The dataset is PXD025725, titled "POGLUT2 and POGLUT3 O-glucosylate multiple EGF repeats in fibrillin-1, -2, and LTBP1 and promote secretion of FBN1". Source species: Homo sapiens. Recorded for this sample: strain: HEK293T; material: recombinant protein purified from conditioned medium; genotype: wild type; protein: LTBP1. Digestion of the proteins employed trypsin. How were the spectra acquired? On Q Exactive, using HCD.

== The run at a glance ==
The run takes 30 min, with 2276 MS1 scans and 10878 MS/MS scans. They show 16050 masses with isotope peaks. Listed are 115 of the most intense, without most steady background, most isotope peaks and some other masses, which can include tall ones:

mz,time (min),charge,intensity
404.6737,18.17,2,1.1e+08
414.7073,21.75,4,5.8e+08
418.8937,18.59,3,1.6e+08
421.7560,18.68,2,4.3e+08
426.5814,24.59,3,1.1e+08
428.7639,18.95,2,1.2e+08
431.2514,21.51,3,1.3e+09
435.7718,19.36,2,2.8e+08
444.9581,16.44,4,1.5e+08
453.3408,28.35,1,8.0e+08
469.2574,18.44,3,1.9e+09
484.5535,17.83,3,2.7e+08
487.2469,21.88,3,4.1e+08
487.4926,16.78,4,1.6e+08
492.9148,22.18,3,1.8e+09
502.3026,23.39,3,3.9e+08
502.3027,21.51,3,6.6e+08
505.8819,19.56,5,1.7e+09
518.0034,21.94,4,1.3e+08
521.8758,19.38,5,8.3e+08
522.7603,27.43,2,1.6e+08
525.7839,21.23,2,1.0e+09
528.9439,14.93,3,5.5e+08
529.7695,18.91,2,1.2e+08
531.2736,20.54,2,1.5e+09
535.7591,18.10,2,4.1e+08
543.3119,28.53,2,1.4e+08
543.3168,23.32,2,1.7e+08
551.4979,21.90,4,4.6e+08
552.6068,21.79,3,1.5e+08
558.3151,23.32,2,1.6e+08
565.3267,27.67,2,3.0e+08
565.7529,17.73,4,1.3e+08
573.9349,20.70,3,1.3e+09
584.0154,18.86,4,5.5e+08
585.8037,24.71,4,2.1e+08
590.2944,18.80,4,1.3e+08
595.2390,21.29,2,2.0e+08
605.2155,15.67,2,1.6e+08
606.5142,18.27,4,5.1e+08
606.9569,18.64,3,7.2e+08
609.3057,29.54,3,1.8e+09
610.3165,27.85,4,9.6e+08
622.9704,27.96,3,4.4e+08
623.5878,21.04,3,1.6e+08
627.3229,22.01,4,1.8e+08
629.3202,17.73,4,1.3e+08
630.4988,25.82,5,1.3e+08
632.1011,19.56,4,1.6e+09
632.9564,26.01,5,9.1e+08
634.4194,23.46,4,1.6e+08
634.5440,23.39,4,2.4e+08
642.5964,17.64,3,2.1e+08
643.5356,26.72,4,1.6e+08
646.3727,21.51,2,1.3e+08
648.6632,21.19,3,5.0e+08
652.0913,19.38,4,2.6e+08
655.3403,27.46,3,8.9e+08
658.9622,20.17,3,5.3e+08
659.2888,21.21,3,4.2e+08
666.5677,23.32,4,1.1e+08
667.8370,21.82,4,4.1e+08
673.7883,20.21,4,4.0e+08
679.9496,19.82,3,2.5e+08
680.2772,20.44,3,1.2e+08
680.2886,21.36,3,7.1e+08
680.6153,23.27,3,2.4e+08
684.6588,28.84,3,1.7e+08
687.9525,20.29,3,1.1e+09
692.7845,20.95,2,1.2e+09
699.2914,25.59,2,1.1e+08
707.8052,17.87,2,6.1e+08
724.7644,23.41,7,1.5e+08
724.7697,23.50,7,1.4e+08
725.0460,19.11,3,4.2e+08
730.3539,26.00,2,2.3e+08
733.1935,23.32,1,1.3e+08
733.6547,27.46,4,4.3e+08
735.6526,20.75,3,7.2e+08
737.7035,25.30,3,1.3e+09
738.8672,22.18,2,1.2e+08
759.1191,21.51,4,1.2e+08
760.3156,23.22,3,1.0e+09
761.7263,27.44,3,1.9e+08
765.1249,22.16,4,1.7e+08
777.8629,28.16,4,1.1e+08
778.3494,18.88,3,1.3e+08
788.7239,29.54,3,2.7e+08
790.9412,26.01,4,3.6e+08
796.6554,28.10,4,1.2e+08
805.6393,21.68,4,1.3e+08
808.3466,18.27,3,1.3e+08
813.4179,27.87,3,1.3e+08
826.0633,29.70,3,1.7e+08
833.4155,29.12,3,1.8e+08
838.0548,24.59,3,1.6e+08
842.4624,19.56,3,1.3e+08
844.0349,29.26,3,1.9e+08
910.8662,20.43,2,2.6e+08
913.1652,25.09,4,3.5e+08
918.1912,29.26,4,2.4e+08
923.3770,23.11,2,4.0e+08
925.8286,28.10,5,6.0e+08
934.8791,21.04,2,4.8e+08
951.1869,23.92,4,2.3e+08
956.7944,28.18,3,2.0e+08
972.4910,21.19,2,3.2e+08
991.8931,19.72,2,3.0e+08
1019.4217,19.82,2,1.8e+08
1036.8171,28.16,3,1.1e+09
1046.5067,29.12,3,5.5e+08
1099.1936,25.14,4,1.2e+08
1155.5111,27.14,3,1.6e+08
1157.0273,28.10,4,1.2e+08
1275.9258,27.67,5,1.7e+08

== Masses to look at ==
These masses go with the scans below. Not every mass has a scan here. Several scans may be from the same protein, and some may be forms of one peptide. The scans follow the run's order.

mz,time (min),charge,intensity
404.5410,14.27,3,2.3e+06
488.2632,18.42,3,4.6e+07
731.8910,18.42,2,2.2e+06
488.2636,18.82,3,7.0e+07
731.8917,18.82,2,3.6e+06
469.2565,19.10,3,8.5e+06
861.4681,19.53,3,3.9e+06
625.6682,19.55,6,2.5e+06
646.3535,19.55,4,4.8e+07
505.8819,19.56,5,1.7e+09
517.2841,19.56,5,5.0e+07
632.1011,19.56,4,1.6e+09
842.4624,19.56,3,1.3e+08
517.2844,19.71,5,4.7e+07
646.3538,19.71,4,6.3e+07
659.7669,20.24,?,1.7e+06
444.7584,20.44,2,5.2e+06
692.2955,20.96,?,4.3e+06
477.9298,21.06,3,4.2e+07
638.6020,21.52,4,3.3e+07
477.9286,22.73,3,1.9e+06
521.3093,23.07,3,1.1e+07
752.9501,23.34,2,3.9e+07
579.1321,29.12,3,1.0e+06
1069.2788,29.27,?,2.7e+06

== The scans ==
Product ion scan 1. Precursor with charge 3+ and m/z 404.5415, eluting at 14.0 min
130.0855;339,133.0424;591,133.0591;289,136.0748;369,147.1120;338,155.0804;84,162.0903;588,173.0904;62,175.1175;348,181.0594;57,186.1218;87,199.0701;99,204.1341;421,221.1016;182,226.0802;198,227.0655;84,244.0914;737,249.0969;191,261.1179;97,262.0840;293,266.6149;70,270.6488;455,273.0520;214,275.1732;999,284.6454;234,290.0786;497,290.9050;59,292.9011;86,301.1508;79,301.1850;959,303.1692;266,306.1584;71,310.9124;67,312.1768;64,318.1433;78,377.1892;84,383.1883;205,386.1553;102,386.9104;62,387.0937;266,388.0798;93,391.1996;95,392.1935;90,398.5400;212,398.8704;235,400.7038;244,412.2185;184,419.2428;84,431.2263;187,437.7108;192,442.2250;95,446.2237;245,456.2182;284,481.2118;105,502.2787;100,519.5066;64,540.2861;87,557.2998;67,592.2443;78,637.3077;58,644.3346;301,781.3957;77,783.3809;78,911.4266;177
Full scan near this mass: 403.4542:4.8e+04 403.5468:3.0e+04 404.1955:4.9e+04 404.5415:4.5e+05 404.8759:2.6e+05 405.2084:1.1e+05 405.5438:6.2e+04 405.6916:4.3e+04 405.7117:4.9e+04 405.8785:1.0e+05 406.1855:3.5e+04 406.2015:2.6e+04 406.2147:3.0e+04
Likeliest peptide: (+26.02)-LYQHSQQPGK, probable
Peak labels:
147.1120  y1 +K
204.1341  y2 +G
301.1850  y3 +P
557.2998  y5 +QQ
644.3346  y6 +S
781.3957  y7 +H
391.1996  y7^2
303.1692  b2 +(+26.02)-LY
431.2263  b3 +Q
284.6454  b4^2 +H
783.3809  b6 +SQ
392.1935  b6^2
911.4266  b7 +Q
456.2182  b7^2
130.0855  y1-NH3
186.1218  y2-H2O
412.2185  y4-NH3
540.2861  y5-NH3
446.2237  y8-H2O^2
637.3077  b5-H2O
383.1883  b6-H2O^2
275.1732  a2
398.5400  prec-H2O^3
398.8704  prec-NH3^3
155.0804  internal-PG
481.2118  internal-QHSQ
136.0748  imm. Y

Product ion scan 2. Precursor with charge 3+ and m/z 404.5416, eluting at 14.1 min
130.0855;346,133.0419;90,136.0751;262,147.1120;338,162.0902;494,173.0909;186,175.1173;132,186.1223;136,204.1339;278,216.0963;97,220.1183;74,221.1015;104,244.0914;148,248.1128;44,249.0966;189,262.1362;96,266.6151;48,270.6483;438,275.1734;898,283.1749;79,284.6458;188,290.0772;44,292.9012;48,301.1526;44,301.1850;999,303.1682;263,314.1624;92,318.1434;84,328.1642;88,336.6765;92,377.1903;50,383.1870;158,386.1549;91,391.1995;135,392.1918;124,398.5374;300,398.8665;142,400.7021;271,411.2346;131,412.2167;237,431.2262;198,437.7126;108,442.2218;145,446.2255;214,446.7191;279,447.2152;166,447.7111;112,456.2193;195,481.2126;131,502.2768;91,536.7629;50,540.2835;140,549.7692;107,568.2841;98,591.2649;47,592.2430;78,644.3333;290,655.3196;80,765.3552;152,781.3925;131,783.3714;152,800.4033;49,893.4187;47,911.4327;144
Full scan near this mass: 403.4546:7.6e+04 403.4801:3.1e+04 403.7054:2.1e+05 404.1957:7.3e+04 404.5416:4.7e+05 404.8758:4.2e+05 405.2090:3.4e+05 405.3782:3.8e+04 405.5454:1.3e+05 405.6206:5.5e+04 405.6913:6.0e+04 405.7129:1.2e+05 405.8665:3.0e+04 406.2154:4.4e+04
Same precursor as scan 1 and at about the same time. The peaks in common include scan 1's b7, b7^2, y1, y2, y3, y6, y7 and y7^2.
Likeliest peptide: (+26.02)-LYQHSQQPGK, probable
Peak labels:
147.1120  y1 +K
204.1339  y2 +G
301.1850  y3 +P
644.3333  y6 +SQQ
781.3925  y7 +H
391.1995  y7^2
536.7629  y9^2 +YQ
303.1682  b2 +(+26.02)-LY
431.2262  b3 +Q
568.2841  b4 +H
284.6458  b4^2
655.3196  b5 +S
328.1642  b5^2
783.3714  b6 +Q
392.1918  b6^2
911.4327  b7 +Q
456.2193  b7^2
130.0855  y1-NH3
186.1223  y2-H2O
283.1749  y3-H2O
411.2346  y4-H2O
412.2167  y4-NH3
446.2255  y8-H2O^2
446.7191  y8-NH3^2
765.3552  b6-H2O
383.1870  b6-H2O^2
893.4187  b7-H2O
447.2152  b7-H2O^2
447.7111  b7-NH3^2
275.1734  a2
398.5374  prec-H2O^3
398.8665  prec-NH3^3
216.0963  internal-SQ
481.2126  internal-QHSQ
136.0751  imm. Y

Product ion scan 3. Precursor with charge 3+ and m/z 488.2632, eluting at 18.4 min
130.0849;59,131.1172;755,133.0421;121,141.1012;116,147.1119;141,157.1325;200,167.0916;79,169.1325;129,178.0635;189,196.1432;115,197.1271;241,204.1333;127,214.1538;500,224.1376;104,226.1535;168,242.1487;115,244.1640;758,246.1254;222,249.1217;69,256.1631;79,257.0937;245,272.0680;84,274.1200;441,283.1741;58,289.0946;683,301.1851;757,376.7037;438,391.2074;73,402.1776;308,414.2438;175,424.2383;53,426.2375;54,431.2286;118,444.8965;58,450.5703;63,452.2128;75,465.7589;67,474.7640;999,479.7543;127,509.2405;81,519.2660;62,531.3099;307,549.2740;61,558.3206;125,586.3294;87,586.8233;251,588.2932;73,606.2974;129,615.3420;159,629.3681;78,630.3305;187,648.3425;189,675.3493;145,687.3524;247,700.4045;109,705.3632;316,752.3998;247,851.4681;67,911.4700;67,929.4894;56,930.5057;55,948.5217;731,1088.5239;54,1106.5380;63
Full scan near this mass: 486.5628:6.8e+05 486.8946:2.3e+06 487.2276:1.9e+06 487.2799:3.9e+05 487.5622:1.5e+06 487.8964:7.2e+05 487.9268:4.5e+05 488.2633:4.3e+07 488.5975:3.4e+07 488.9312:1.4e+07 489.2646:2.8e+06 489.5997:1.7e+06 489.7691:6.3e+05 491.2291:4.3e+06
Likeliest peptide: not identified

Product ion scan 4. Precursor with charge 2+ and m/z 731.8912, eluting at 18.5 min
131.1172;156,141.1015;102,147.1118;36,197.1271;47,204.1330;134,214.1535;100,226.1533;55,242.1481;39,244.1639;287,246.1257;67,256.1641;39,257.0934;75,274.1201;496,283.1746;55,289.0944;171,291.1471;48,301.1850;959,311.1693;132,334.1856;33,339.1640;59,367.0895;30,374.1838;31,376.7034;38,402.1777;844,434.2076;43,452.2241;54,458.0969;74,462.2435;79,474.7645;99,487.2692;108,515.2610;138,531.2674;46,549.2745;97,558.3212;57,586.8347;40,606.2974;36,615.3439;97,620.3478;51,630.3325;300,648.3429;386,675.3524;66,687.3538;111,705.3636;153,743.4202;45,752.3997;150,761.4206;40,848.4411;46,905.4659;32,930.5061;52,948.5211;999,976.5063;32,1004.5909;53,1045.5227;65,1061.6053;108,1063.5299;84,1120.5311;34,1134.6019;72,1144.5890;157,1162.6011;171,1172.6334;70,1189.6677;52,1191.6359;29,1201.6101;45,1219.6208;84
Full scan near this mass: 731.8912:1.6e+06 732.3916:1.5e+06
Likeliest peptide: no reliable match

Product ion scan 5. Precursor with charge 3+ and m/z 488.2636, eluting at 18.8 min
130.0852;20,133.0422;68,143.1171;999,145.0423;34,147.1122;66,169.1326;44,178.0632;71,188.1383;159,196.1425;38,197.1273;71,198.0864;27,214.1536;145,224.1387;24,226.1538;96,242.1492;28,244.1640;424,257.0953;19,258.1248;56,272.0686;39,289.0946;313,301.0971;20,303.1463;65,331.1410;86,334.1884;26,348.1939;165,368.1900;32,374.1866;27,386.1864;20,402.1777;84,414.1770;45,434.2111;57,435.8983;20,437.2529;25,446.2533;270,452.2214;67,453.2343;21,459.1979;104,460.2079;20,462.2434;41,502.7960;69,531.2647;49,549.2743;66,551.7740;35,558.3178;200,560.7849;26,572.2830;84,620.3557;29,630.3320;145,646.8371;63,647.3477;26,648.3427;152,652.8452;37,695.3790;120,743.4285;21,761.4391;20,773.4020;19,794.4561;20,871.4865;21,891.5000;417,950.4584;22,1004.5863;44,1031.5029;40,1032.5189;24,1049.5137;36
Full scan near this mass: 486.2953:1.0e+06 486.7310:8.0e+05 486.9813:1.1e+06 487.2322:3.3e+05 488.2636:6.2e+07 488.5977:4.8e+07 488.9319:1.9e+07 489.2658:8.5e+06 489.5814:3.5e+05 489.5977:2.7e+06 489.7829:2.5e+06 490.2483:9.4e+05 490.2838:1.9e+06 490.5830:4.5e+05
Likeliest peptide: (+57.02)-LC(+57.02)QIPVHGASVPK, probable
Peak labels:
147.1122  y1 +K
244.1640  y2 +P
558.3178  y6
695.3790  y7 +H
348.1939  y7^2
891.5000  y9 +PV
446.2533  y9^2
1004.5863  y10 +I
502.7960  y10^2
646.8371  y12^2 +C(+57.02)Q
331.1410  b2 +(+57.02)-LC(+57.02)
459.1979  b3 +Q
572.2830  b4 +I
453.2343  b7^2 +PVH
560.7849  b10^2 +GAS
130.0852  y1-NH3
226.1538  y2-H2O
242.1492  y5-H2O^2
437.2529  y9-H2O^2
551.7740  b10-H2O^2
143.1171  a1
303.1463  a2
169.1326  internal-PV-CO
197.1273  internal-PV
289.0946  internal-C(+57.02)Q
334.1884  internal-PVH
402.1777  internal-C(+57.02)QI
462.2434  internal-PVHGA
549.2743  internal-PVHGAS
133.0422  imm. C(cam)

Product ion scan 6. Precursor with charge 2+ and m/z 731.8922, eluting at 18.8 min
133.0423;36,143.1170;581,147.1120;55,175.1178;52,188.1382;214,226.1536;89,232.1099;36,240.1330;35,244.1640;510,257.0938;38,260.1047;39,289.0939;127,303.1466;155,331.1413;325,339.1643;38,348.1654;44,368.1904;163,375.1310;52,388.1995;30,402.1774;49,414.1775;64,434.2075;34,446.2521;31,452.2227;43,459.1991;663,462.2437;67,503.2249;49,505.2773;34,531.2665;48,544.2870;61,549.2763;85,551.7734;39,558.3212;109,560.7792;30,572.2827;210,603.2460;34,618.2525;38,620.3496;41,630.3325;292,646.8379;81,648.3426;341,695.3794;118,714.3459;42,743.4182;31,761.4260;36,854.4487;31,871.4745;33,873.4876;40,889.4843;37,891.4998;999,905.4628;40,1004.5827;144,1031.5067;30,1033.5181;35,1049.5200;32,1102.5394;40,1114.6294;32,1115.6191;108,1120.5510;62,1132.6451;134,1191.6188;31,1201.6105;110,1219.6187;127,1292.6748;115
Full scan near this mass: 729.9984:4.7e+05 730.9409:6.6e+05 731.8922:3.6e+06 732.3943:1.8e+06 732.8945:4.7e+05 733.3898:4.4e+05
Same neutral mass as scan 5, in a different charge state and at about the same time. Shared peaks include scan 5's y1, y2, y6, y7, y9, y9^2, y10 and y12^2.
Likeliest peptide: (+57.02)-LC(+57.02)QIPVHGASVPK, likely
Peak labels:
147.1120  y1 +K
244.1640  y2 +P
558.3212  y6
695.3794  y7 +H
891.4998  y9 +PV
446.2521  y9^2
1004.5827  y10 +I
1132.6451  y11 +Q
1292.6748  y12 +C(+57.02)
646.8379  y12^2
331.1413  b2 +(+57.02)-LC(+57.02)
459.1991  b3 +Q
572.2827  b4 +I
905.4628  b7 +PVH
1033.5181  b9 +GA
1120.5510  b10 +S
560.7792  b10^2
1219.6187  b11 +V
226.1536  y2-H2O
873.4876  y9-H2O
1114.6294  y11-H2O
1115.6191  y11-NH3
1102.5394  b10-H2O
551.7734  b10-H2O^2
1201.6105  b11-H2O
143.1170  a1
303.1466  a2
544.2870  a4
1191.6188  a11
289.0939  internal-C(+57.02)Q
402.1774  internal-C(+57.02)QI
462.2437  internal-PVHGA
549.2763  internal-PVHGAS
133.0423  imm. C(cam)

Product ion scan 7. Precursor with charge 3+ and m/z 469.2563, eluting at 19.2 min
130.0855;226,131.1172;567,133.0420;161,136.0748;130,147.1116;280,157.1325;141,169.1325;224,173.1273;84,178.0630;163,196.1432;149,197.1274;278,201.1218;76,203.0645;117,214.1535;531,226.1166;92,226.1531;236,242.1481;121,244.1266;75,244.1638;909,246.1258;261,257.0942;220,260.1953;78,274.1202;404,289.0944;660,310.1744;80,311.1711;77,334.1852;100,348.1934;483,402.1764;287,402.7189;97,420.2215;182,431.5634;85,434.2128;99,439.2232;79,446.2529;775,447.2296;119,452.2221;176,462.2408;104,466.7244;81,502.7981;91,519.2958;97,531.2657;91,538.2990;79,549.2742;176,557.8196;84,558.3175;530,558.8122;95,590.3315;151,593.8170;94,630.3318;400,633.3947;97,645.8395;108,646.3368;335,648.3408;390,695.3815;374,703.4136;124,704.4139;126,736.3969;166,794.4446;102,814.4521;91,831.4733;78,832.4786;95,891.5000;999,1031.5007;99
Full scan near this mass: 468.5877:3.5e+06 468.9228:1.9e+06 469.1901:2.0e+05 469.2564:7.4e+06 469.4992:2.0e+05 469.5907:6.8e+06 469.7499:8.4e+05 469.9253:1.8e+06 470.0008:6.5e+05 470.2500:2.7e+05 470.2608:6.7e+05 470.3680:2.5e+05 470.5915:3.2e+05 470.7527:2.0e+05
Against scan 5, this peptide measures about 57.02 Da lighter. The peaks in common include scan 5's y1, y2, y6, y7, y7^2, y9, y9^2 and y10^2. Shifted by that mass: scan 5's b2 to 274.1202, b3 to 402.1764.
Likeliest peptide: LC(+57.02)QIPVHGASVPK, confident
Peak labels:
147.1116  y1 +K
244.1638  y2 +P
558.3175  y6
695.3815  y7 +H
348.1934  y7^2
794.4446  y8 +V
891.5000  y9 +P
446.2529  y9^2
502.7981  y10^2 +I
431.5634  y12^3 +C(+57.02)Q
274.1202  b2 +LC(+57.02)
402.1764  b3 +Q
630.3318  b12^2
130.0855  y1-NH3
226.1531  y2-H2O
242.1481  y5-H2O^2
557.8196  y11-H2O^2
246.1258  a2
169.1325  internal-PV-CO
197.1274  internal-PV
289.0944  internal-C(+57.02)Q
334.1852  internal-PVH
462.2408  internal-PVHGA
549.2742  internal-PVHGAS
133.0420  imm. C(cam)

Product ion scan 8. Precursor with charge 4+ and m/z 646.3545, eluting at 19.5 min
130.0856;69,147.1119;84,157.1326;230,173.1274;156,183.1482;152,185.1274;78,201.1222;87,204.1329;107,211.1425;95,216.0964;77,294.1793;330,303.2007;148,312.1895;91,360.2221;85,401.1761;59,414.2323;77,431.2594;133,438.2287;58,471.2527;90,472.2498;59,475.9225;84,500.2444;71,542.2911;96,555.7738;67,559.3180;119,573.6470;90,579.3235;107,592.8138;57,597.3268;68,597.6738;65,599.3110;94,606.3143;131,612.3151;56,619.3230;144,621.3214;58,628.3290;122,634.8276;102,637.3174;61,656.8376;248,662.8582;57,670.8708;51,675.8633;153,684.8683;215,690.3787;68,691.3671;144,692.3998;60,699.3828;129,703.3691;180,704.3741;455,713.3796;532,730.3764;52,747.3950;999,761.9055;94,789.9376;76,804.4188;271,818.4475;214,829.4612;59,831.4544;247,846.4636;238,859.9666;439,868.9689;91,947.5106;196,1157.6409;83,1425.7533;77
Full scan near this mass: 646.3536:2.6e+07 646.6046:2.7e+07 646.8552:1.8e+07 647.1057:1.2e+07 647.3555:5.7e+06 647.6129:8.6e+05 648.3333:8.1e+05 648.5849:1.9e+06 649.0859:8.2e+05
Likeliest peptide: ALGTHVIHSTH(+57.02)TLPLTVTSQQGVK, possible / ALGTHVIH(+57.02)STHTLPLTVTSQQGVK, unlikely
Peak labels (top candidate):
147.1119  y1 +K
303.2007  y3 +GV
431.2594  y4 +Q
559.3180  y5 +Q
747.3950  y7 +TS
846.4636  y8 +V
947.5106  y9 +T
1157.6409  y11 +PL
185.1274  b2 +AL
579.3235  b6
692.3998  b7 +I
829.4612  b8 +H
606.3143  b11^2 +STH(+57.02)
656.8376  b12^2 +T
438.2287  b12^3
1425.7533  b13 +L
713.3796  b13^2
475.9225  b13^3
761.9055  b14^2 +P
818.4475  b15^2 +L
868.9689  b16^2 +T
130.0856  y1-NH3
414.2323  y4-NH3
542.2911  y5-NH3
704.3741  b13-H2O^2
859.9666  b16-H2O^2
157.1326  a2
173.1274  internal-TV-CO
183.1482  internal-LP-CO
201.1222  internal-TV
211.1425  internal-LP
216.0964  internal-SQ
294.1793  internal-TLP-H2O
312.1895  internal-TLP
401.1761  internal-SQQG

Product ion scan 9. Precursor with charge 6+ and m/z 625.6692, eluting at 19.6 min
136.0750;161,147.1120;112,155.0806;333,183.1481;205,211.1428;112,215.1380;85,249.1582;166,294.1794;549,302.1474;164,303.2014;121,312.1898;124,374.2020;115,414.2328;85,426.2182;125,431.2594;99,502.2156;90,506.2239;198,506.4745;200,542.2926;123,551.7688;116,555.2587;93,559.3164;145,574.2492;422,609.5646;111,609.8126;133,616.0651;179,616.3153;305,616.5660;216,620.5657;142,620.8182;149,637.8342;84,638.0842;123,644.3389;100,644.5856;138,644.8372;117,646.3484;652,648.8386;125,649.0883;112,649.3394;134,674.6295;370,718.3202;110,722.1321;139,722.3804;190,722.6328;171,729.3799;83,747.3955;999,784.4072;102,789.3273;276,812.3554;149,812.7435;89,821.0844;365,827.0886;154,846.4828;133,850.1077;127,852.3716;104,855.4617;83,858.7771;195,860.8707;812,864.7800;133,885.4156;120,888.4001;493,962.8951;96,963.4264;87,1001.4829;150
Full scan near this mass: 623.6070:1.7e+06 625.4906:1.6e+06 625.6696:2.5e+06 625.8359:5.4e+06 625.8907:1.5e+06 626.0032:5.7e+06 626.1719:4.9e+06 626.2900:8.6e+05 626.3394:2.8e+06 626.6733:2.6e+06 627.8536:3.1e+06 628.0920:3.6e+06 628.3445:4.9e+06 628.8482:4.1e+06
Likeliest peptide: LYQHSQQPGKALGTH(+57.02)VIHSTHTLPLTVTSQQGVK, unlikely / LYQHSQQPGKALGTHVIHSTH(+57.02)TLPLTVTSQQGVK, unlikely / LYQHSQQPGKALGTHVIH(+57.02)STHTLPLTVTSQQGVK, unlikely / LYQHSQQPGK(+57.02)ALGTHVIHSTHTLPLTVTSQQGVK, unlikely
Peak labels (top candidate):
147.1120  y1 +K
303.2014  y3 +GV
431.2594  y4 +Q
559.3164  y5 +Q
646.3484  y6 +S
747.3955  y7 +T
374.2020  y7^2
885.4156  b7
827.0886  b22^3
864.7800  b23^3 +L
414.2328  y4-NH3
542.2926  y5-NH3
729.3799  y7-H2O
249.1582  a2
294.1794  internal-TLP-H2O
312.1898  internal-TLP
136.0750  imm. Y

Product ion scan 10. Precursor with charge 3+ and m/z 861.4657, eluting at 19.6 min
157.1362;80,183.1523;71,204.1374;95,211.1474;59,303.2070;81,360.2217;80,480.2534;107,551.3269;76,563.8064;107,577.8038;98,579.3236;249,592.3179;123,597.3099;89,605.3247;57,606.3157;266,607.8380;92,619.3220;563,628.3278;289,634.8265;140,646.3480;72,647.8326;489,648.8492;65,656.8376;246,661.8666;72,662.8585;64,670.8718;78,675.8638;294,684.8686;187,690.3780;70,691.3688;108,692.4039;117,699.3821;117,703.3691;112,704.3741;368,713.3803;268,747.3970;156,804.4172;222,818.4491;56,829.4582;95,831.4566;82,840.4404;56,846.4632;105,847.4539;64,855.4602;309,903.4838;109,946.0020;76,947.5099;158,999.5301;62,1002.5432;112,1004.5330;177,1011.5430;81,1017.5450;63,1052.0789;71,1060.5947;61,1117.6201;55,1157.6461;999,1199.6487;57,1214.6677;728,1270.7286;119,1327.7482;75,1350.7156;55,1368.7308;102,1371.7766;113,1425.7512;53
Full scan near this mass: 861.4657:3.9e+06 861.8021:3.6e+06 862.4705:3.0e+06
Likeliest peptide: no confident match

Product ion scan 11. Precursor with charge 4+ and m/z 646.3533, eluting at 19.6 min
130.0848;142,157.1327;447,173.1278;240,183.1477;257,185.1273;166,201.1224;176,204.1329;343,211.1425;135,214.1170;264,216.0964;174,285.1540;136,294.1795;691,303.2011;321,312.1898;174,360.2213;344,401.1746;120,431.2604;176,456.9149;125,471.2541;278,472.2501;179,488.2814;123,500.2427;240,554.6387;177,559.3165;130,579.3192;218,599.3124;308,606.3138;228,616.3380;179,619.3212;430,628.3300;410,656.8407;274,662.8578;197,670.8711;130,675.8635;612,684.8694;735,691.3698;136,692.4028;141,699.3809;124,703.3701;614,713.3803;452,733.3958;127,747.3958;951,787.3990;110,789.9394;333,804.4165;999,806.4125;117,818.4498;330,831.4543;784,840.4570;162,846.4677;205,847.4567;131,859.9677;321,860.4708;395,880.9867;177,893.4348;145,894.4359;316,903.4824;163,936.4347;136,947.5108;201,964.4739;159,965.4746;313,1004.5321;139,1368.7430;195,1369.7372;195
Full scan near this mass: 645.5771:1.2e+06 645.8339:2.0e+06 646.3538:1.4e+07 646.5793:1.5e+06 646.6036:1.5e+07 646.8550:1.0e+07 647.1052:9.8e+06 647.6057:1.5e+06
Likeliest peptide: unassigned

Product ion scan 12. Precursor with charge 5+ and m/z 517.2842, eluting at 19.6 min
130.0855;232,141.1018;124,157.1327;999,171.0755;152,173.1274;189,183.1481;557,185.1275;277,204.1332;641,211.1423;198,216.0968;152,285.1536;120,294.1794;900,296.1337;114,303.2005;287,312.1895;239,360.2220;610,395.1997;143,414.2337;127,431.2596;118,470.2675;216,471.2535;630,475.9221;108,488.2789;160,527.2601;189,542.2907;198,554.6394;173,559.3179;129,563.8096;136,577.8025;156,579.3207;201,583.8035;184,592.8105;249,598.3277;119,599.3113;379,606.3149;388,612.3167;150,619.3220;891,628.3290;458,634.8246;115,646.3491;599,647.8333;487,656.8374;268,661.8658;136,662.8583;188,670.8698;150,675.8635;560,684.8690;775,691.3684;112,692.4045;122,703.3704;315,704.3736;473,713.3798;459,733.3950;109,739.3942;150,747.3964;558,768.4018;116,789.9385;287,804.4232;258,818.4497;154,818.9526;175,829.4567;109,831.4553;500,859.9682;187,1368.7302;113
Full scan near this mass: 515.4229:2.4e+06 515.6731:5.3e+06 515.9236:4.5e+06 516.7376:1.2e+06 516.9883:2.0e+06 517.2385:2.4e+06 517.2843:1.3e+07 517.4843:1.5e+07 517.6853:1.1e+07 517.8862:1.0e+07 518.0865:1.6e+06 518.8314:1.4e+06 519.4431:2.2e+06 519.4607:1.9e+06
Likeliest peptide: no confident match

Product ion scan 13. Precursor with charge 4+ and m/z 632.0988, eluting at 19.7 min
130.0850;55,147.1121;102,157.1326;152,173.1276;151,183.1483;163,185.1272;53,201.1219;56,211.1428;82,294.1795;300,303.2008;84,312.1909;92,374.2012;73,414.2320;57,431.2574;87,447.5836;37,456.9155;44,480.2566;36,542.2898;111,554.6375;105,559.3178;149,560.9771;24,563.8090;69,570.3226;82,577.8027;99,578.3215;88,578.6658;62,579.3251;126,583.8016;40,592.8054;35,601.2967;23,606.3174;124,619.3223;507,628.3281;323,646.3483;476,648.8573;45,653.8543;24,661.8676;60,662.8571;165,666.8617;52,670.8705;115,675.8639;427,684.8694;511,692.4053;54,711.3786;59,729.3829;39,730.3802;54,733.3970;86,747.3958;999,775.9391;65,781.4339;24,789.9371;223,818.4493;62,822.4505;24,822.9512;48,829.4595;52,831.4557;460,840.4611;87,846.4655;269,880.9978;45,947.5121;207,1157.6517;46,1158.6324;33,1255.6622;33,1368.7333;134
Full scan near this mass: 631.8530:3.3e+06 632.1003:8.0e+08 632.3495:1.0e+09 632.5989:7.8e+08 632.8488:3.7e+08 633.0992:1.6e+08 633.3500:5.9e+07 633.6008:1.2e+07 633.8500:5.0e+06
Likeliest peptide: ALGTHVIHSTHTLPLTVTSQQGVK, confident
Peak labels:
147.1121  y1 +K
303.2008  y3 +GV
431.2574  y4 +Q
559.3178  y5 +Q
646.3483  y6 +S
747.3958  y7 +T
374.2012  y7^2
846.4655  y8 +V
947.5121  y9 +T
1157.6517  y11 +PL
185.1272  b2 +AL
480.2566  b5 +GTH
579.3251  b6 +V
692.4053  b7 +I
829.4595  b8 +H
577.8027  b11^2 +STH
628.3281  b12^2 +T
1368.7333  b13 +L
684.8694  b13^2
456.9155  b13^3
733.3970  b14^2 +P
789.9371  b15^2 +L
840.4611  b16^2 +T
130.0850  y1-NH3
414.2320  y4-NH3
542.2898  y5-NH3
729.3829  y7-H2O
570.3226  y11-H2O^2
619.3223  b12-H2O^2
675.8639  b13-H2O^2
831.4557  b16-H2O^2
880.9978  b17-H2O^2
157.1326  a2
173.1276  internal-TV-CO
183.1483  internal-LP-CO
201.1219  internal-TV
211.1428  internal-LP
294.1795  internal-TLP-H2O
312.1909  internal-TLP

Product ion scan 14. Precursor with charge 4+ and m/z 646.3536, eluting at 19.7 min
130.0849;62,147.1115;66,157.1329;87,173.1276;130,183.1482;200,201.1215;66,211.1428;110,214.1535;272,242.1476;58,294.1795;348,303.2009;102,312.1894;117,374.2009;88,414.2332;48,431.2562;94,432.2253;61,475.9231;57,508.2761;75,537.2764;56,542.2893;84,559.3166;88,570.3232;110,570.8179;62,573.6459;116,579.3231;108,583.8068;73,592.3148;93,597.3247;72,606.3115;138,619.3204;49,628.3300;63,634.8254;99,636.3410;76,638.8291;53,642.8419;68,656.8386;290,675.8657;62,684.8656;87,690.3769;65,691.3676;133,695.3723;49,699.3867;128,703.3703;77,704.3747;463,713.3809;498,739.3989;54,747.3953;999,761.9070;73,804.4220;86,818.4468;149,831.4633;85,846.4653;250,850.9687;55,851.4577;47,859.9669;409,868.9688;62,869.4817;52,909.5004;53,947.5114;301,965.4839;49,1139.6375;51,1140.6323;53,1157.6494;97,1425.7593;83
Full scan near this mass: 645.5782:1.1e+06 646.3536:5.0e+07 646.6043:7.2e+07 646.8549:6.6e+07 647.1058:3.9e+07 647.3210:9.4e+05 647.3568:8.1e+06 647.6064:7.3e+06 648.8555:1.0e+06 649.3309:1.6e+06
Likeliest peptide: ALGTH(+57.02)VIHSTHTLPLTVTSQQGVK, unlikely / (+57.02)-ALGTHVIHSTHTLPLTVTSQQGVK, unlikely
Peak labels (top candidate):
147.1115  y1 +K
303.2009  y3 +GV
431.2562  y4 +Q
559.3166  y5 +Q
747.3953  y7 +TS
374.2009  y7^2
846.4653  y8 +V
947.5114  y9 +T
1157.6494  y11 +PL
579.3231  y11^2
242.1476  b3 +ALG
537.2764  b5 +TH(+57.02)
636.3410  b6 +V
606.3115  b11^2
656.8386  b12^2 +T
1425.7593  b13 +L
713.3809  b13^2
475.9231  b13^3
761.9070  b14^2 +P
508.2761  b14^3
818.4468  b15^2 +L
868.9688  b16^2 +T
130.0849  y1-NH3
414.2332  y4-NH3
542.2893  y5-NH3
628.3300  y6-H2O
1139.6375  y11-H2O
1140.6323  y11-NH3
570.3232  y11-H2O^2
570.8179  y11-NH3^2
704.3747  b13-H2O^2
859.9669  b16-H2O^2
909.5004  b17-H2O^2
157.1329  a2
214.1535  a3
173.1276  internal-TV-CO
183.1482  internal-LP-CO
201.1215  internal-TV
211.1428  internal-LP
294.1795  internal-TLP-H2O
312.1894  internal-TLP

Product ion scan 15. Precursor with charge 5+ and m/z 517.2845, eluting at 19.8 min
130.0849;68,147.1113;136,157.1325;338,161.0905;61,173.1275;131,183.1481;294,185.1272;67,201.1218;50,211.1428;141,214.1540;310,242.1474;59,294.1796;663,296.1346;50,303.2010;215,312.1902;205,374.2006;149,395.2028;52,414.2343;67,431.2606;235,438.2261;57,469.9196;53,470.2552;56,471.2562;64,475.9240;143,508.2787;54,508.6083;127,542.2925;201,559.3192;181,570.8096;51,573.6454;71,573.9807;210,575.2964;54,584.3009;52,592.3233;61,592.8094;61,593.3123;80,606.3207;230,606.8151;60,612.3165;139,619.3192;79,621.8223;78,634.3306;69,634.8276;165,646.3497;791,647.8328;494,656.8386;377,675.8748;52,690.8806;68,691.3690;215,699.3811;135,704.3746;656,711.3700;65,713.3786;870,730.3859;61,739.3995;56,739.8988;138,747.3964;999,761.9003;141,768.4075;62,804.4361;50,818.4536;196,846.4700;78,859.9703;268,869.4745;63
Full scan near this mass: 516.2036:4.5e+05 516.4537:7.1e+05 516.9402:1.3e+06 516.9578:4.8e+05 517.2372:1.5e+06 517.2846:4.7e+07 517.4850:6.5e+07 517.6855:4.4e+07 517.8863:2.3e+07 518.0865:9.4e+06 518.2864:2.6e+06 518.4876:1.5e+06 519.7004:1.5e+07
Likeliest peptide: ALGTH(+57.02)VIHSTHTLPLTVTSQQGVK, unlikely / ALGTHVIH(+57.02)STHTLPLTVTSQQGVK, unlikely / ALGTHVIHSTH(+57.02)TLPLTVTSQQGVK, unlikely / (+57.02)-ALGTHVIHSTHTLPLTVTSQQGVK, unlikely
Peak labels (top candidate):
147.1113  y1 +K
303.2010  y3 +GV
431.2606  y4 +Q
559.3192  y5 +Q
646.3497  y6 +S
747.3964  y7 +T
374.2006  y7^2
846.4700  y8 +V
185.1272  b2 +AL
242.1474  b3 +G
606.3207  b11^2
656.8386  b12^2 +T
438.2261  b12^3
713.3786  b13^2 +L
475.9240  b13^3
761.9003  b14^2 +P
508.2787  b14^3
818.4536  b15^2 +L
130.0849  y1-NH3
414.2343  y4-NH3
542.2925  y5-NH3
570.8096  y11-NH3^2
647.8328  b12-H2O^2
704.3746  b13-H2O^2
859.9703  b16-H2O^2
157.1325  a2
214.1540  a3
173.1275  internal-TV-CO
183.1481  internal-LP-CO
201.1218  internal-TV
211.1428  internal-LP
294.1796  internal-TLP-H2O
296.1346  internal-TH(+57.02)
312.1902  internal-TLP
395.2028  internal-TH(+57.02)V

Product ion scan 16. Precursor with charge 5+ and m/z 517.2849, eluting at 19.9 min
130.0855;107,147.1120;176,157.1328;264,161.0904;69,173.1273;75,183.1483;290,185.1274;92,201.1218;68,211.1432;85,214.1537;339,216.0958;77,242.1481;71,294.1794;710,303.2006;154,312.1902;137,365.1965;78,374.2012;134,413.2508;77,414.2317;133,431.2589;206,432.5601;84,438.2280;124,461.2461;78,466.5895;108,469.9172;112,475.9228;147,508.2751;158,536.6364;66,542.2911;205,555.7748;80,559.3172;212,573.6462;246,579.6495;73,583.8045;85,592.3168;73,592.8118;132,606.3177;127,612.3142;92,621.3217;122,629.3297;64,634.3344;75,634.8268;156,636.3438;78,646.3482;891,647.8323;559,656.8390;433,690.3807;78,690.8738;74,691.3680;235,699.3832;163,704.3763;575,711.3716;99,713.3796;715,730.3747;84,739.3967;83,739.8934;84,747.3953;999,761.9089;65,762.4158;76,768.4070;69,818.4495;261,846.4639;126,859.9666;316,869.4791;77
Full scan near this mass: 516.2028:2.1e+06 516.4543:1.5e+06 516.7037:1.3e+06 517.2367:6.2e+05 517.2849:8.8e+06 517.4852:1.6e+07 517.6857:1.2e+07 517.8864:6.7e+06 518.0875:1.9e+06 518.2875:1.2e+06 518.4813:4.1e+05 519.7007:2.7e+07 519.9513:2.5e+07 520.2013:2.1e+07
Likeliest peptide: ALGTH(+57.02)VIHSTHTLPLTVTSQQGVK, possible / (+57.02)-ALGTHVIHSTHTLPLTVTSQQGVK, unlikely / ALGTHVIHSTH(+57.02)TLPLTVTSQQGVK, unlikely / ALGTHVIH(+57.02)STHTLPLTVTSQQGVK, unlikely
Peak labels (top candidate):
147.1120  y1 +K
303.2006  y3 +GV
431.2589  y4 +Q
559.3172  y5 +Q
646.3482  y6 +S
747.3953  y7 +T
374.2012  y7^2
846.4639  y8 +V
185.1274  b2 +AL
242.1481  b3 +G
636.3438  b6 +TH(+57.02)V
606.3177  b11^2
656.8390  b12^2 +T
438.2280  b12^3
713.3796  b13^2 +L
475.9228  b13^3
761.9089  b14^2 +P
508.2751  b14^3
818.4495  b15^2 +L
579.6495  b16^3 +T
130.0855  y1-NH3
413.2508  y4-H2O
414.2317  y4-NH3
542.2911  y5-NH3
730.3747  y7-NH3
365.1965  y7-H2O^2
647.8323  b12-H2O^2
704.3763  b13-H2O^2
859.9666  b16-H2O^2
157.1328  a2
214.1537  a3
173.1273  internal-TV-CO
183.1483  internal-LP-CO
201.1218  internal-TV
211.1432  internal-LP
216.0958  internal-SQ
294.1794  internal-TLP-H2O
312.1902  internal-TLP
762.4158  b14^2 M+1

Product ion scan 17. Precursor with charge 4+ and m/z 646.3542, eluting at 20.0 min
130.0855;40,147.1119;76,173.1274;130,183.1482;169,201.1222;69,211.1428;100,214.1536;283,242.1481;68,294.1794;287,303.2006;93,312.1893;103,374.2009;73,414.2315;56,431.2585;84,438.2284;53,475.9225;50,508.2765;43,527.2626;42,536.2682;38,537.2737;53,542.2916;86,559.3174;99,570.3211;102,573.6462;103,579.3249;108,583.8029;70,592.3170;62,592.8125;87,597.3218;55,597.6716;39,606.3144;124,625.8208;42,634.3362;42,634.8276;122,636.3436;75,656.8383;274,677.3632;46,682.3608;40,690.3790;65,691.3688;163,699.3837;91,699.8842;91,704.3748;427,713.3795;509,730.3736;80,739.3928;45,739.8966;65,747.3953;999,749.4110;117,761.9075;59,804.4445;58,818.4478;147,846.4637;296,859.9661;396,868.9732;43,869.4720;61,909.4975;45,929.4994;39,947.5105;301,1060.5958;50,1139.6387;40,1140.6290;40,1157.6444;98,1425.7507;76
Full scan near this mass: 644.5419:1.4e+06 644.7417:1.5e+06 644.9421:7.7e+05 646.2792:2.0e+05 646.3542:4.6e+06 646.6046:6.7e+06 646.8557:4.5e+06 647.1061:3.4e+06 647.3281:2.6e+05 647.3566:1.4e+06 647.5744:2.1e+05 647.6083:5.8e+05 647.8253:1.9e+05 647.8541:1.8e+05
Likeliest peptide: (+57.02)-ALGTHVIHSTHTLPLTVTSQQGVK, unlikely / ALGTH(+57.02)VIHSTHTLPLTVTSQQGVK, unlikely
Peak labels (top candidate):
147.1119  y1 +K
303.2006  y3 +GV
431.2585  y4 +Q
559.3174  y5 +Q
747.3953  y7 +TS
374.2009  y7^2
846.4637  y8 +V
947.5105  y9 +T
1060.5958  y10 +L
1157.6444  y11 +P
579.3249  y11^2
242.1481  b2 +(+57.02)-AL
537.2737  b5 +GTH
636.3436  b6 +V
606.3144  b11^2
656.8383  b12^2 +T
438.2284  b12^3
1425.7507  b13 +L
713.3795  b13^2
475.9225  b13^3
761.9075  b14^2 +P
508.2765  b14^3
818.4478  b15^2 +L
868.9732  b16^2 +T
130.0855  y1-NH3
414.2315  y4-NH3
542.2916  y5-NH3
730.3736  y7-NH3
929.4994  y9-H2O
1139.6387  y11-H2O
1140.6290  y11-NH3
570.3211  y11-H2O^2
704.3748  b13-H2O^2
859.9661  b16-H2O^2
909.4975  b17-H2O^2
214.1536  a2
173.1274  internal-TV-CO
183.1482  internal-LP-CO
201.1222  internal-TV
211.1428  internal-LP
294.1794  internal-TLP-H2O
312.1893  internal-TLP
869.4720  b16^2 M+1

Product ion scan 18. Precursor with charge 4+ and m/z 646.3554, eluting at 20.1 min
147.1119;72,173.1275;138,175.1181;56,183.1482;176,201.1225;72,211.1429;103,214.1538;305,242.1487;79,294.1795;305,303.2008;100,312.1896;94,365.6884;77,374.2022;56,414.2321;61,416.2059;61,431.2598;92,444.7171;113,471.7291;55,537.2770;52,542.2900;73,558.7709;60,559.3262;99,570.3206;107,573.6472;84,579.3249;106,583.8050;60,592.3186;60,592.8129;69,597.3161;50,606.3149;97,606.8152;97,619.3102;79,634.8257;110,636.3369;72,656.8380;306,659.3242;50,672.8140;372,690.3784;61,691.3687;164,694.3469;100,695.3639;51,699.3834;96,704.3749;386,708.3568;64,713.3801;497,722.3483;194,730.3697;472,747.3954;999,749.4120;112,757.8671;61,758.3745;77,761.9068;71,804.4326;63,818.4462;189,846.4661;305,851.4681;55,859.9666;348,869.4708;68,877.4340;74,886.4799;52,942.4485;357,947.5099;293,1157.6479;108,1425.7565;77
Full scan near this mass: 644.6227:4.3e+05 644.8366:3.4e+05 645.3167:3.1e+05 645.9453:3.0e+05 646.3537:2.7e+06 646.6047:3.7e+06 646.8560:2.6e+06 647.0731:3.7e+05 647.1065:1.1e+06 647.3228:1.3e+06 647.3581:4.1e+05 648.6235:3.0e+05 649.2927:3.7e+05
Likeliest peptide: (+57.02)-ALGTHVIHSTHTLPLTVTSQQGVK, unlikely / ALGTH(+57.02)VIHSTHTLPLTVTSQQGVK, unlikely
Peak labels (top candidate):
147.1119  y1 +K
303.2008  y3 +GV
431.2598  y4 +Q
747.3954  y7 +TSQ
374.2022  y7^2
846.4661  y8 +V
947.5099  y9 +T
1157.6479  y11 +PL
579.3249  y11^2
242.1487  b2 +(+57.02)-AL
537.2770  b5 +GTH
636.3369  b6 +V
886.4799  b8 +IH
606.3149  b11^2 +STH
656.8380  b12^2 +T
1425.7565  b13 +L
713.3801  b13^2
761.9068  b14^2 +P
818.4462  b15^2 +L
414.2321  y4-NH3
542.2900  y5-NH3
730.3697  y7-NH3
365.6884  y7-NH3^2
570.3206  y11-H2O^2
704.3749  b13-H2O^2
859.9666  b16-H2O^2
214.1538  a2
173.1275  internal-TV-CO
183.1482  internal-LP-CO
201.1225  internal-TV
211.1429  internal-LP
294.1795  internal-TLP-H2O
312.1896  internal-TLP
606.8152  b11^2 M+1

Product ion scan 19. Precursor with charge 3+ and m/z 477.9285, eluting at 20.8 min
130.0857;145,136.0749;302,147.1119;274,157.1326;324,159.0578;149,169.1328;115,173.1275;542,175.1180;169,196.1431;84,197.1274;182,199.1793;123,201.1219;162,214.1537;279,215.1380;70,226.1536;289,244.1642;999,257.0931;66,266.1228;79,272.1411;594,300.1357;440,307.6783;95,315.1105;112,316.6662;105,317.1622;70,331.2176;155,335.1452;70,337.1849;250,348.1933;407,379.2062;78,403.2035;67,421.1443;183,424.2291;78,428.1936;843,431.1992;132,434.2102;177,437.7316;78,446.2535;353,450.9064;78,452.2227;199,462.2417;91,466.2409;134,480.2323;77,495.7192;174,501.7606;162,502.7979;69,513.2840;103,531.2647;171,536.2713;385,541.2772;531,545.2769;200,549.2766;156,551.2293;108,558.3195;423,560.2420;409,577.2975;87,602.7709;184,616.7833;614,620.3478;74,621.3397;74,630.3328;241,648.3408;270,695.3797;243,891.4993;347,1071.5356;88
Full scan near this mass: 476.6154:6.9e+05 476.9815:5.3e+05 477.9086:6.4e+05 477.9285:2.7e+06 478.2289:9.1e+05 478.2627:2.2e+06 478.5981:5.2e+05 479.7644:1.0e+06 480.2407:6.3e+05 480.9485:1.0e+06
Compared with scan 7, this peptide measures about 26.02 Da heavier. The peaks in common include that scan's y1, y2, y6, y7, y7^2, y9, y9^2 and y10^2. Moved by the same mass: that scan's b2 to 300.1357, b3 to 428.1936.
Likeliest peptide: (+26.02)-LC(+57.02)QIPVHGASVPK, probable
Peak labels:
147.1119  y1 +K
244.1642  y2 +P
558.3195  y6
695.3797  y7 +H
348.1933  y7^2
891.4993  y9 +PV
446.2535  y9^2
502.7979  y10^2 +I
300.1357  b2 +(+26.02)-LC(+57.02)
428.1936  b3 +Q
541.2772  b4 +I
437.7316  b7^2 +PVH
466.2409  b8^2 +G
501.7606  b9^2 +A
545.2769  b10^2 +S
130.0857  y1-NH3
226.1536  y2-H2O
1071.5356  b10-H2O
536.2713  b10-H2O^2
272.1411  a2
513.2840  a4
169.1328  internal-PV-CO
197.1274  internal-PV
266.1228  internal-HGA
462.2417  internal-PVHGA
549.2766  internal-PVHGAS

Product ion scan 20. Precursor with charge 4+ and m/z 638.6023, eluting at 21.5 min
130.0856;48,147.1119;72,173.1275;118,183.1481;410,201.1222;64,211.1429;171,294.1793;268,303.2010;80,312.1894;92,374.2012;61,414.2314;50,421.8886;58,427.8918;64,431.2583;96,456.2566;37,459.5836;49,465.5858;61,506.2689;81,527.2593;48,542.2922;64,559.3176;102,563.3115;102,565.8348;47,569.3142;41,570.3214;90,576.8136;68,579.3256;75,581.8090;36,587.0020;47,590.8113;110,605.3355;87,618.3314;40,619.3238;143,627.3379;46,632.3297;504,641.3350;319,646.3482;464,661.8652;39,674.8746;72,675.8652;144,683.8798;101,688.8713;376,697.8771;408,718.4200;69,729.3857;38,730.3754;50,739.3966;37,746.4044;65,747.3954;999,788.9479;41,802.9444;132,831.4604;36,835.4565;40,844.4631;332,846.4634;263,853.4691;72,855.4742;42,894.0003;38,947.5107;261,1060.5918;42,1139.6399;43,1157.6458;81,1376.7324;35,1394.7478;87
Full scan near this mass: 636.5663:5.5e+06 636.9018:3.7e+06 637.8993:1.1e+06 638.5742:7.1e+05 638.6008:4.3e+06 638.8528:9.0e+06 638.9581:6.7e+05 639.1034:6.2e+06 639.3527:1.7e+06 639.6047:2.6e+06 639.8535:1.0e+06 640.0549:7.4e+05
Against scan 13, the neutral mass is about 26.01 Da heavier. Shared peaks include scan 13's y4, y5, y6, y7, y7^2, y8, y9 and y11. Moved by the same mass: that scan's b2 to 211.1429, b5 to 506.2689, b6 to 605.3355, b7 to 718.4200, b8 to 855.4742.
Likeliest peptide: (+26.02)-ALGTHVIHSTHTLPLTVTSQQGVK, likely
Peak labels:
147.1119  y1 +K
303.2010  y3 +GV
431.2583  y4 +Q
559.3176  y5 +Q
646.3482  y6 +S
747.3954  y7 +T
374.2012  y7^2
846.4634  y8 +V
947.5107  y9 +T
1060.5918  y10 +L
1157.6458  y11 +P
579.3256  y11^2
211.1429  b2 +(+26.02)-AL
506.2689  b5 +GTH
605.3355  b6 +V
718.4200  b7 +I
855.4742  b8 +H
590.8113  b11^2 +STH
641.3350  b12^2 +T
427.8918  b12^3
1394.7478  b13 +L
697.8771  b13^2
465.5858  b13^3
746.4044  b14^2 +P
802.9444  b15^2 +L
853.4691  b16^2 +T
569.3142  b16^3
130.0856  y1-NH3
414.2314  y4-NH3
542.2922  y5-NH3
729.3857  y7-H2O
730.3754  y7-NH3
1139.6399  y11-H2O
570.3214  y11-H2O^2
581.8090  b11-H2O^2
632.3297  b12-H2O^2
1376.7324  b13-H2O
688.8713  b13-H2O^2
844.4631  b16-H2O^2
894.0003  b17-H2O^2
183.1481  a2
173.1275  internal-TV-CO
201.1222  internal-TV
294.1793  internal-TLP-H2O
312.1894  internal-TLP

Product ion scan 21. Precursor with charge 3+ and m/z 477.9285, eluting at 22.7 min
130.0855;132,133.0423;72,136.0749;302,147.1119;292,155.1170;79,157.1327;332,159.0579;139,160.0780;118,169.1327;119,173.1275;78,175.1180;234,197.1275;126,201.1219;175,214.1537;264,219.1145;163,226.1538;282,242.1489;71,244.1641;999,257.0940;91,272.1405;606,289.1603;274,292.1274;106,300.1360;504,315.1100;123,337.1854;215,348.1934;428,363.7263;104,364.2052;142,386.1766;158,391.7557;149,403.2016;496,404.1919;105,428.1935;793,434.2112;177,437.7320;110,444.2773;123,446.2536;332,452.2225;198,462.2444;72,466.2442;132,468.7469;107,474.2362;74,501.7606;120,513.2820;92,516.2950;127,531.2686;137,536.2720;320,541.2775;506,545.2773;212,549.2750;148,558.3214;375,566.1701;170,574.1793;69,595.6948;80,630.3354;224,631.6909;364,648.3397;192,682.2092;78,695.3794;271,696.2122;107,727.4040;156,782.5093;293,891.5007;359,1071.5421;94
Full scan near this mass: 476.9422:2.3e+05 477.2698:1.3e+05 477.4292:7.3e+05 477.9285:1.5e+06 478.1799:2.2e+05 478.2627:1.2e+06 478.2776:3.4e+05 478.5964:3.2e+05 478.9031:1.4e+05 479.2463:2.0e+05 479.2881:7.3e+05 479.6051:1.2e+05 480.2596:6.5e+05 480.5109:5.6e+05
Same precursor as scan 19, but 2 min later. The peaks in common include that scan's b10^2, y1, y2, y6, y7, y7^2, y9 and y9^2.
Likeliest peptide: (+26.02)-LC(+57.02)QIPVHGASVPK, probable
Peak labels:
147.1119  y1 +K
244.1641  y2 +P
558.3214  y6
695.3794  y7 +H
348.1934  y7^2
891.5007  y9 +PV
446.2536  y9^2
300.1360  b2 +(+26.02)-LC(+57.02)
428.1935  b3 +Q
541.2775  b4 +I
437.7320  b7^2 +PVH
466.2442  b8^2 +G
501.7606  b9^2 +A
545.2773  b10^2 +S
130.0855  y1-NH3
226.1538  y2-H2O
242.1489  y5-H2O^2
1071.5421  b10-H2O
536.2720  b10-H2O^2
272.1405  a2
513.2820  a4
169.1327  internal-PV-CO
197.1275  internal-PV
462.2444  internal-PVHGA
549.2750  internal-PVHGAS
133.0423  imm. C(cam)

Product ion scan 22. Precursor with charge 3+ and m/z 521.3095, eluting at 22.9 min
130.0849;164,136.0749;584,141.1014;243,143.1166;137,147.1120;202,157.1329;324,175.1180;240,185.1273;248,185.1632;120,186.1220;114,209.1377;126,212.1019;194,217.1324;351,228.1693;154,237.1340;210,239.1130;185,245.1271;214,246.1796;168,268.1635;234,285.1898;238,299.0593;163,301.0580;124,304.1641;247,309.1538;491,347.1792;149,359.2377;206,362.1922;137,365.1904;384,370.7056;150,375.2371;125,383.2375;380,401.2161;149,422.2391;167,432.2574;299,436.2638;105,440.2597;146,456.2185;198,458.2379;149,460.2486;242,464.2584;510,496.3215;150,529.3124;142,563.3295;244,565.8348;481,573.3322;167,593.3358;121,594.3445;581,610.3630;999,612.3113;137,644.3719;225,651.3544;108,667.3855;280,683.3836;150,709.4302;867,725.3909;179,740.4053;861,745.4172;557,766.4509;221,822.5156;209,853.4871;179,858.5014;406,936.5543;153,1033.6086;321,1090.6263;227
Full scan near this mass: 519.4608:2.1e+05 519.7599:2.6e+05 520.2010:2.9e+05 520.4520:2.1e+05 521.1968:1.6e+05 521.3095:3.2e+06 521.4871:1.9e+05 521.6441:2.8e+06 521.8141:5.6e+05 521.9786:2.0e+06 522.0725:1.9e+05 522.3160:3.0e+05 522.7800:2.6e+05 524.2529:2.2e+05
Likeliest peptide: (+57.02)-VKFPPNIVNIHVK, possible / VK(+57.02)FPPNIVNIHVK, unlikely
Peak labels (top candidate):
147.1120  y1 +K
246.1796  y2 +V
383.2375  y3 +H
496.3215  y4 +I
610.3630  y5 +N
709.4302  y6 +V
822.5156  y7 +I
936.5543  y8 +N
1033.6086  y9 +P
565.8348  y10^2 +P
285.1898  b2 +(+57.02)-VK
432.2574  b3 +F
529.3124  b4 +P
740.4053  b6 +PN
370.7056  b6^2
853.4871  b7 +I
130.0849  y1-NH3
228.1693  y2-H2O
593.3358  y5-NH3
268.1635  b2-NH3
362.1922  b6-NH3^2
309.1538  internal-PPN
365.1904  internal-NIH
422.2391  internal-PPNI
456.2185  internal-FPPN
464.2584  internal-VNIH

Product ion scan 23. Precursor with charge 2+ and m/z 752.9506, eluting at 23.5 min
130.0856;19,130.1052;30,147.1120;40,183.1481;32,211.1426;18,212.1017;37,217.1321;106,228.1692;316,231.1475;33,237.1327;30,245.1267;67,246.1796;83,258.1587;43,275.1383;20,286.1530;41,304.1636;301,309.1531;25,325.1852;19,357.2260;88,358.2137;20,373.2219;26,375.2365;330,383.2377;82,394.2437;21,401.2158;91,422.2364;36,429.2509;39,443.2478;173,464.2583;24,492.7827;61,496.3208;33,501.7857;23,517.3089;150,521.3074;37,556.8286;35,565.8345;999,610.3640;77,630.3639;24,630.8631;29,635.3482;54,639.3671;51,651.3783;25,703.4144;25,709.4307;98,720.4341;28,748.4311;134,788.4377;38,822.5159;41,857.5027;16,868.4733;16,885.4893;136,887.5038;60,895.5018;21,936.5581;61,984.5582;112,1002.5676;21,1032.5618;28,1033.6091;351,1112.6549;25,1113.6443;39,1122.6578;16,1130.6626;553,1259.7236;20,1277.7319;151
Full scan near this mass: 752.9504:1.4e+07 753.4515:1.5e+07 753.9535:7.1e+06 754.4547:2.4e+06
Likeliest peptide: VKFPPNIVNIHVK, confident
Peak labels:
147.1120  y1 +K
246.1796  y2 +V
383.2377  y3 +H
496.3208  y4 +I
610.3640  y5 +N
709.4307  y6 +V
822.5159  y7 +I
936.5581  y8 +N
1033.6091  y9 +P
517.3089  y9^2
1130.6626  y10 +P
565.8345  y10^2
1277.7319  y11 +F
639.3671  y11^2
703.4144  y12^2 +K
228.1692  b2 +VK
375.2365  b3 +F
1122.6578  b10
1259.7236  b11 +H
630.3639  b11^2
130.0856  y1-NH3
1113.6443  y10-NH3
211.1426  b2-NH3
357.2260  b3-H2O
358.2137  b3-NH3
212.1017  internal-PN
217.1321  internal-FP-CO
237.1327  internal-HV
245.1267  internal-FP
309.1531  internal-PPN
325.1852  internal-PNI
373.2219  internal-KFP
422.2364  internal-PPNI
464.2583  internal-VNIH
521.3074  internal-PPNIV
635.3482  internal-PPNIVN
651.3783  internal-PNIVNI
630.8631  b11^2 M+1

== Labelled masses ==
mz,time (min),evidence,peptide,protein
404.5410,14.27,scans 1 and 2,(+26.02)-LYQHSQQPGK,LTBP1
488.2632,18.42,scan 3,unlabelled,-
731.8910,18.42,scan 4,unlabelled,-
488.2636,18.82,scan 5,(+57.02)-LC(+57.02)QIPVHGASVPK,LTBP1
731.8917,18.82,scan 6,(+57.02)-LC(+57.02)QIPVHGASVPK (uncertain),"LTBP1, if the peptide is right"
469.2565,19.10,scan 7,LC(+57.02)QIPVHGASVPK,LTBP1
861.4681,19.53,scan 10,unlabelled,-
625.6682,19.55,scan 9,LYQHSQQPGKALGTH(+57.02)VIHSTHTLPLTVTSQQGVK (only a guess),"LTBP1, if the peptide is right"
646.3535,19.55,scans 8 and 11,ALGTHVIHSTH(+57.02)TLPLTVTSQQGVK (uncertain),"LTBP1, if the peptide is right"
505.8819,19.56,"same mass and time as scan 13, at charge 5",ALGTHVIHSTHTLPLTVTSQQGVK,LTBP1
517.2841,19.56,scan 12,unlabelled,-
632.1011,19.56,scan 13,ALGTHVIHSTHTLPLTVTSQQGVK,LTBP1
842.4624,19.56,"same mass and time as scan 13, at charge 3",ALGTHVIHSTHTLPLTVTSQQGVK,LTBP1
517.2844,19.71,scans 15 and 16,ALGTH(+57.02)VIHSTHTLPLTVTSQQGVK (only a guess),"LTBP1, if the peptide is right"
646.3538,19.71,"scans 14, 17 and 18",ALGTH(+57.02)VIHSTHTLPLTVTSQQGVK (only a guess),"LTBP1, if the peptide is right"
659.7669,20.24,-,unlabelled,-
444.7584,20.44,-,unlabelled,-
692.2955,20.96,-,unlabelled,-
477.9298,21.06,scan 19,(+26.02)-LC(+57.02)QIPVHGASVPK,LTBP1
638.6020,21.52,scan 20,(+26.02)-ALGTHVIHSTHTLPLTVTSQQGVK (uncertain),"LTBP1, if the peptide is right"
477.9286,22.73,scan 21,(+26.02)-LC(+57.02)QIPVHGASVPK,LTBP1
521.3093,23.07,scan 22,(+57.02)-VKFPPNIVNIHVK (only a guess),"LTBP1, if the peptide is right"
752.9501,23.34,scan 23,VKFPPNIVNIHVK,LTBP1
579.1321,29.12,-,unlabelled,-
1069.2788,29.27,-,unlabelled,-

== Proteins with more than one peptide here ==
- Scans 1, 2, 5, 7, 13, 19, 21 and 23: 4 peptides of Latent-transforming growth factor beta-binding protein 1 (LTBP1, Q14766). These scans cover residues 429-488 of its 1721 residues. Scans 6, 8, 9, 14, 15, 16, 17, 18, 20 and 22 may belong here too.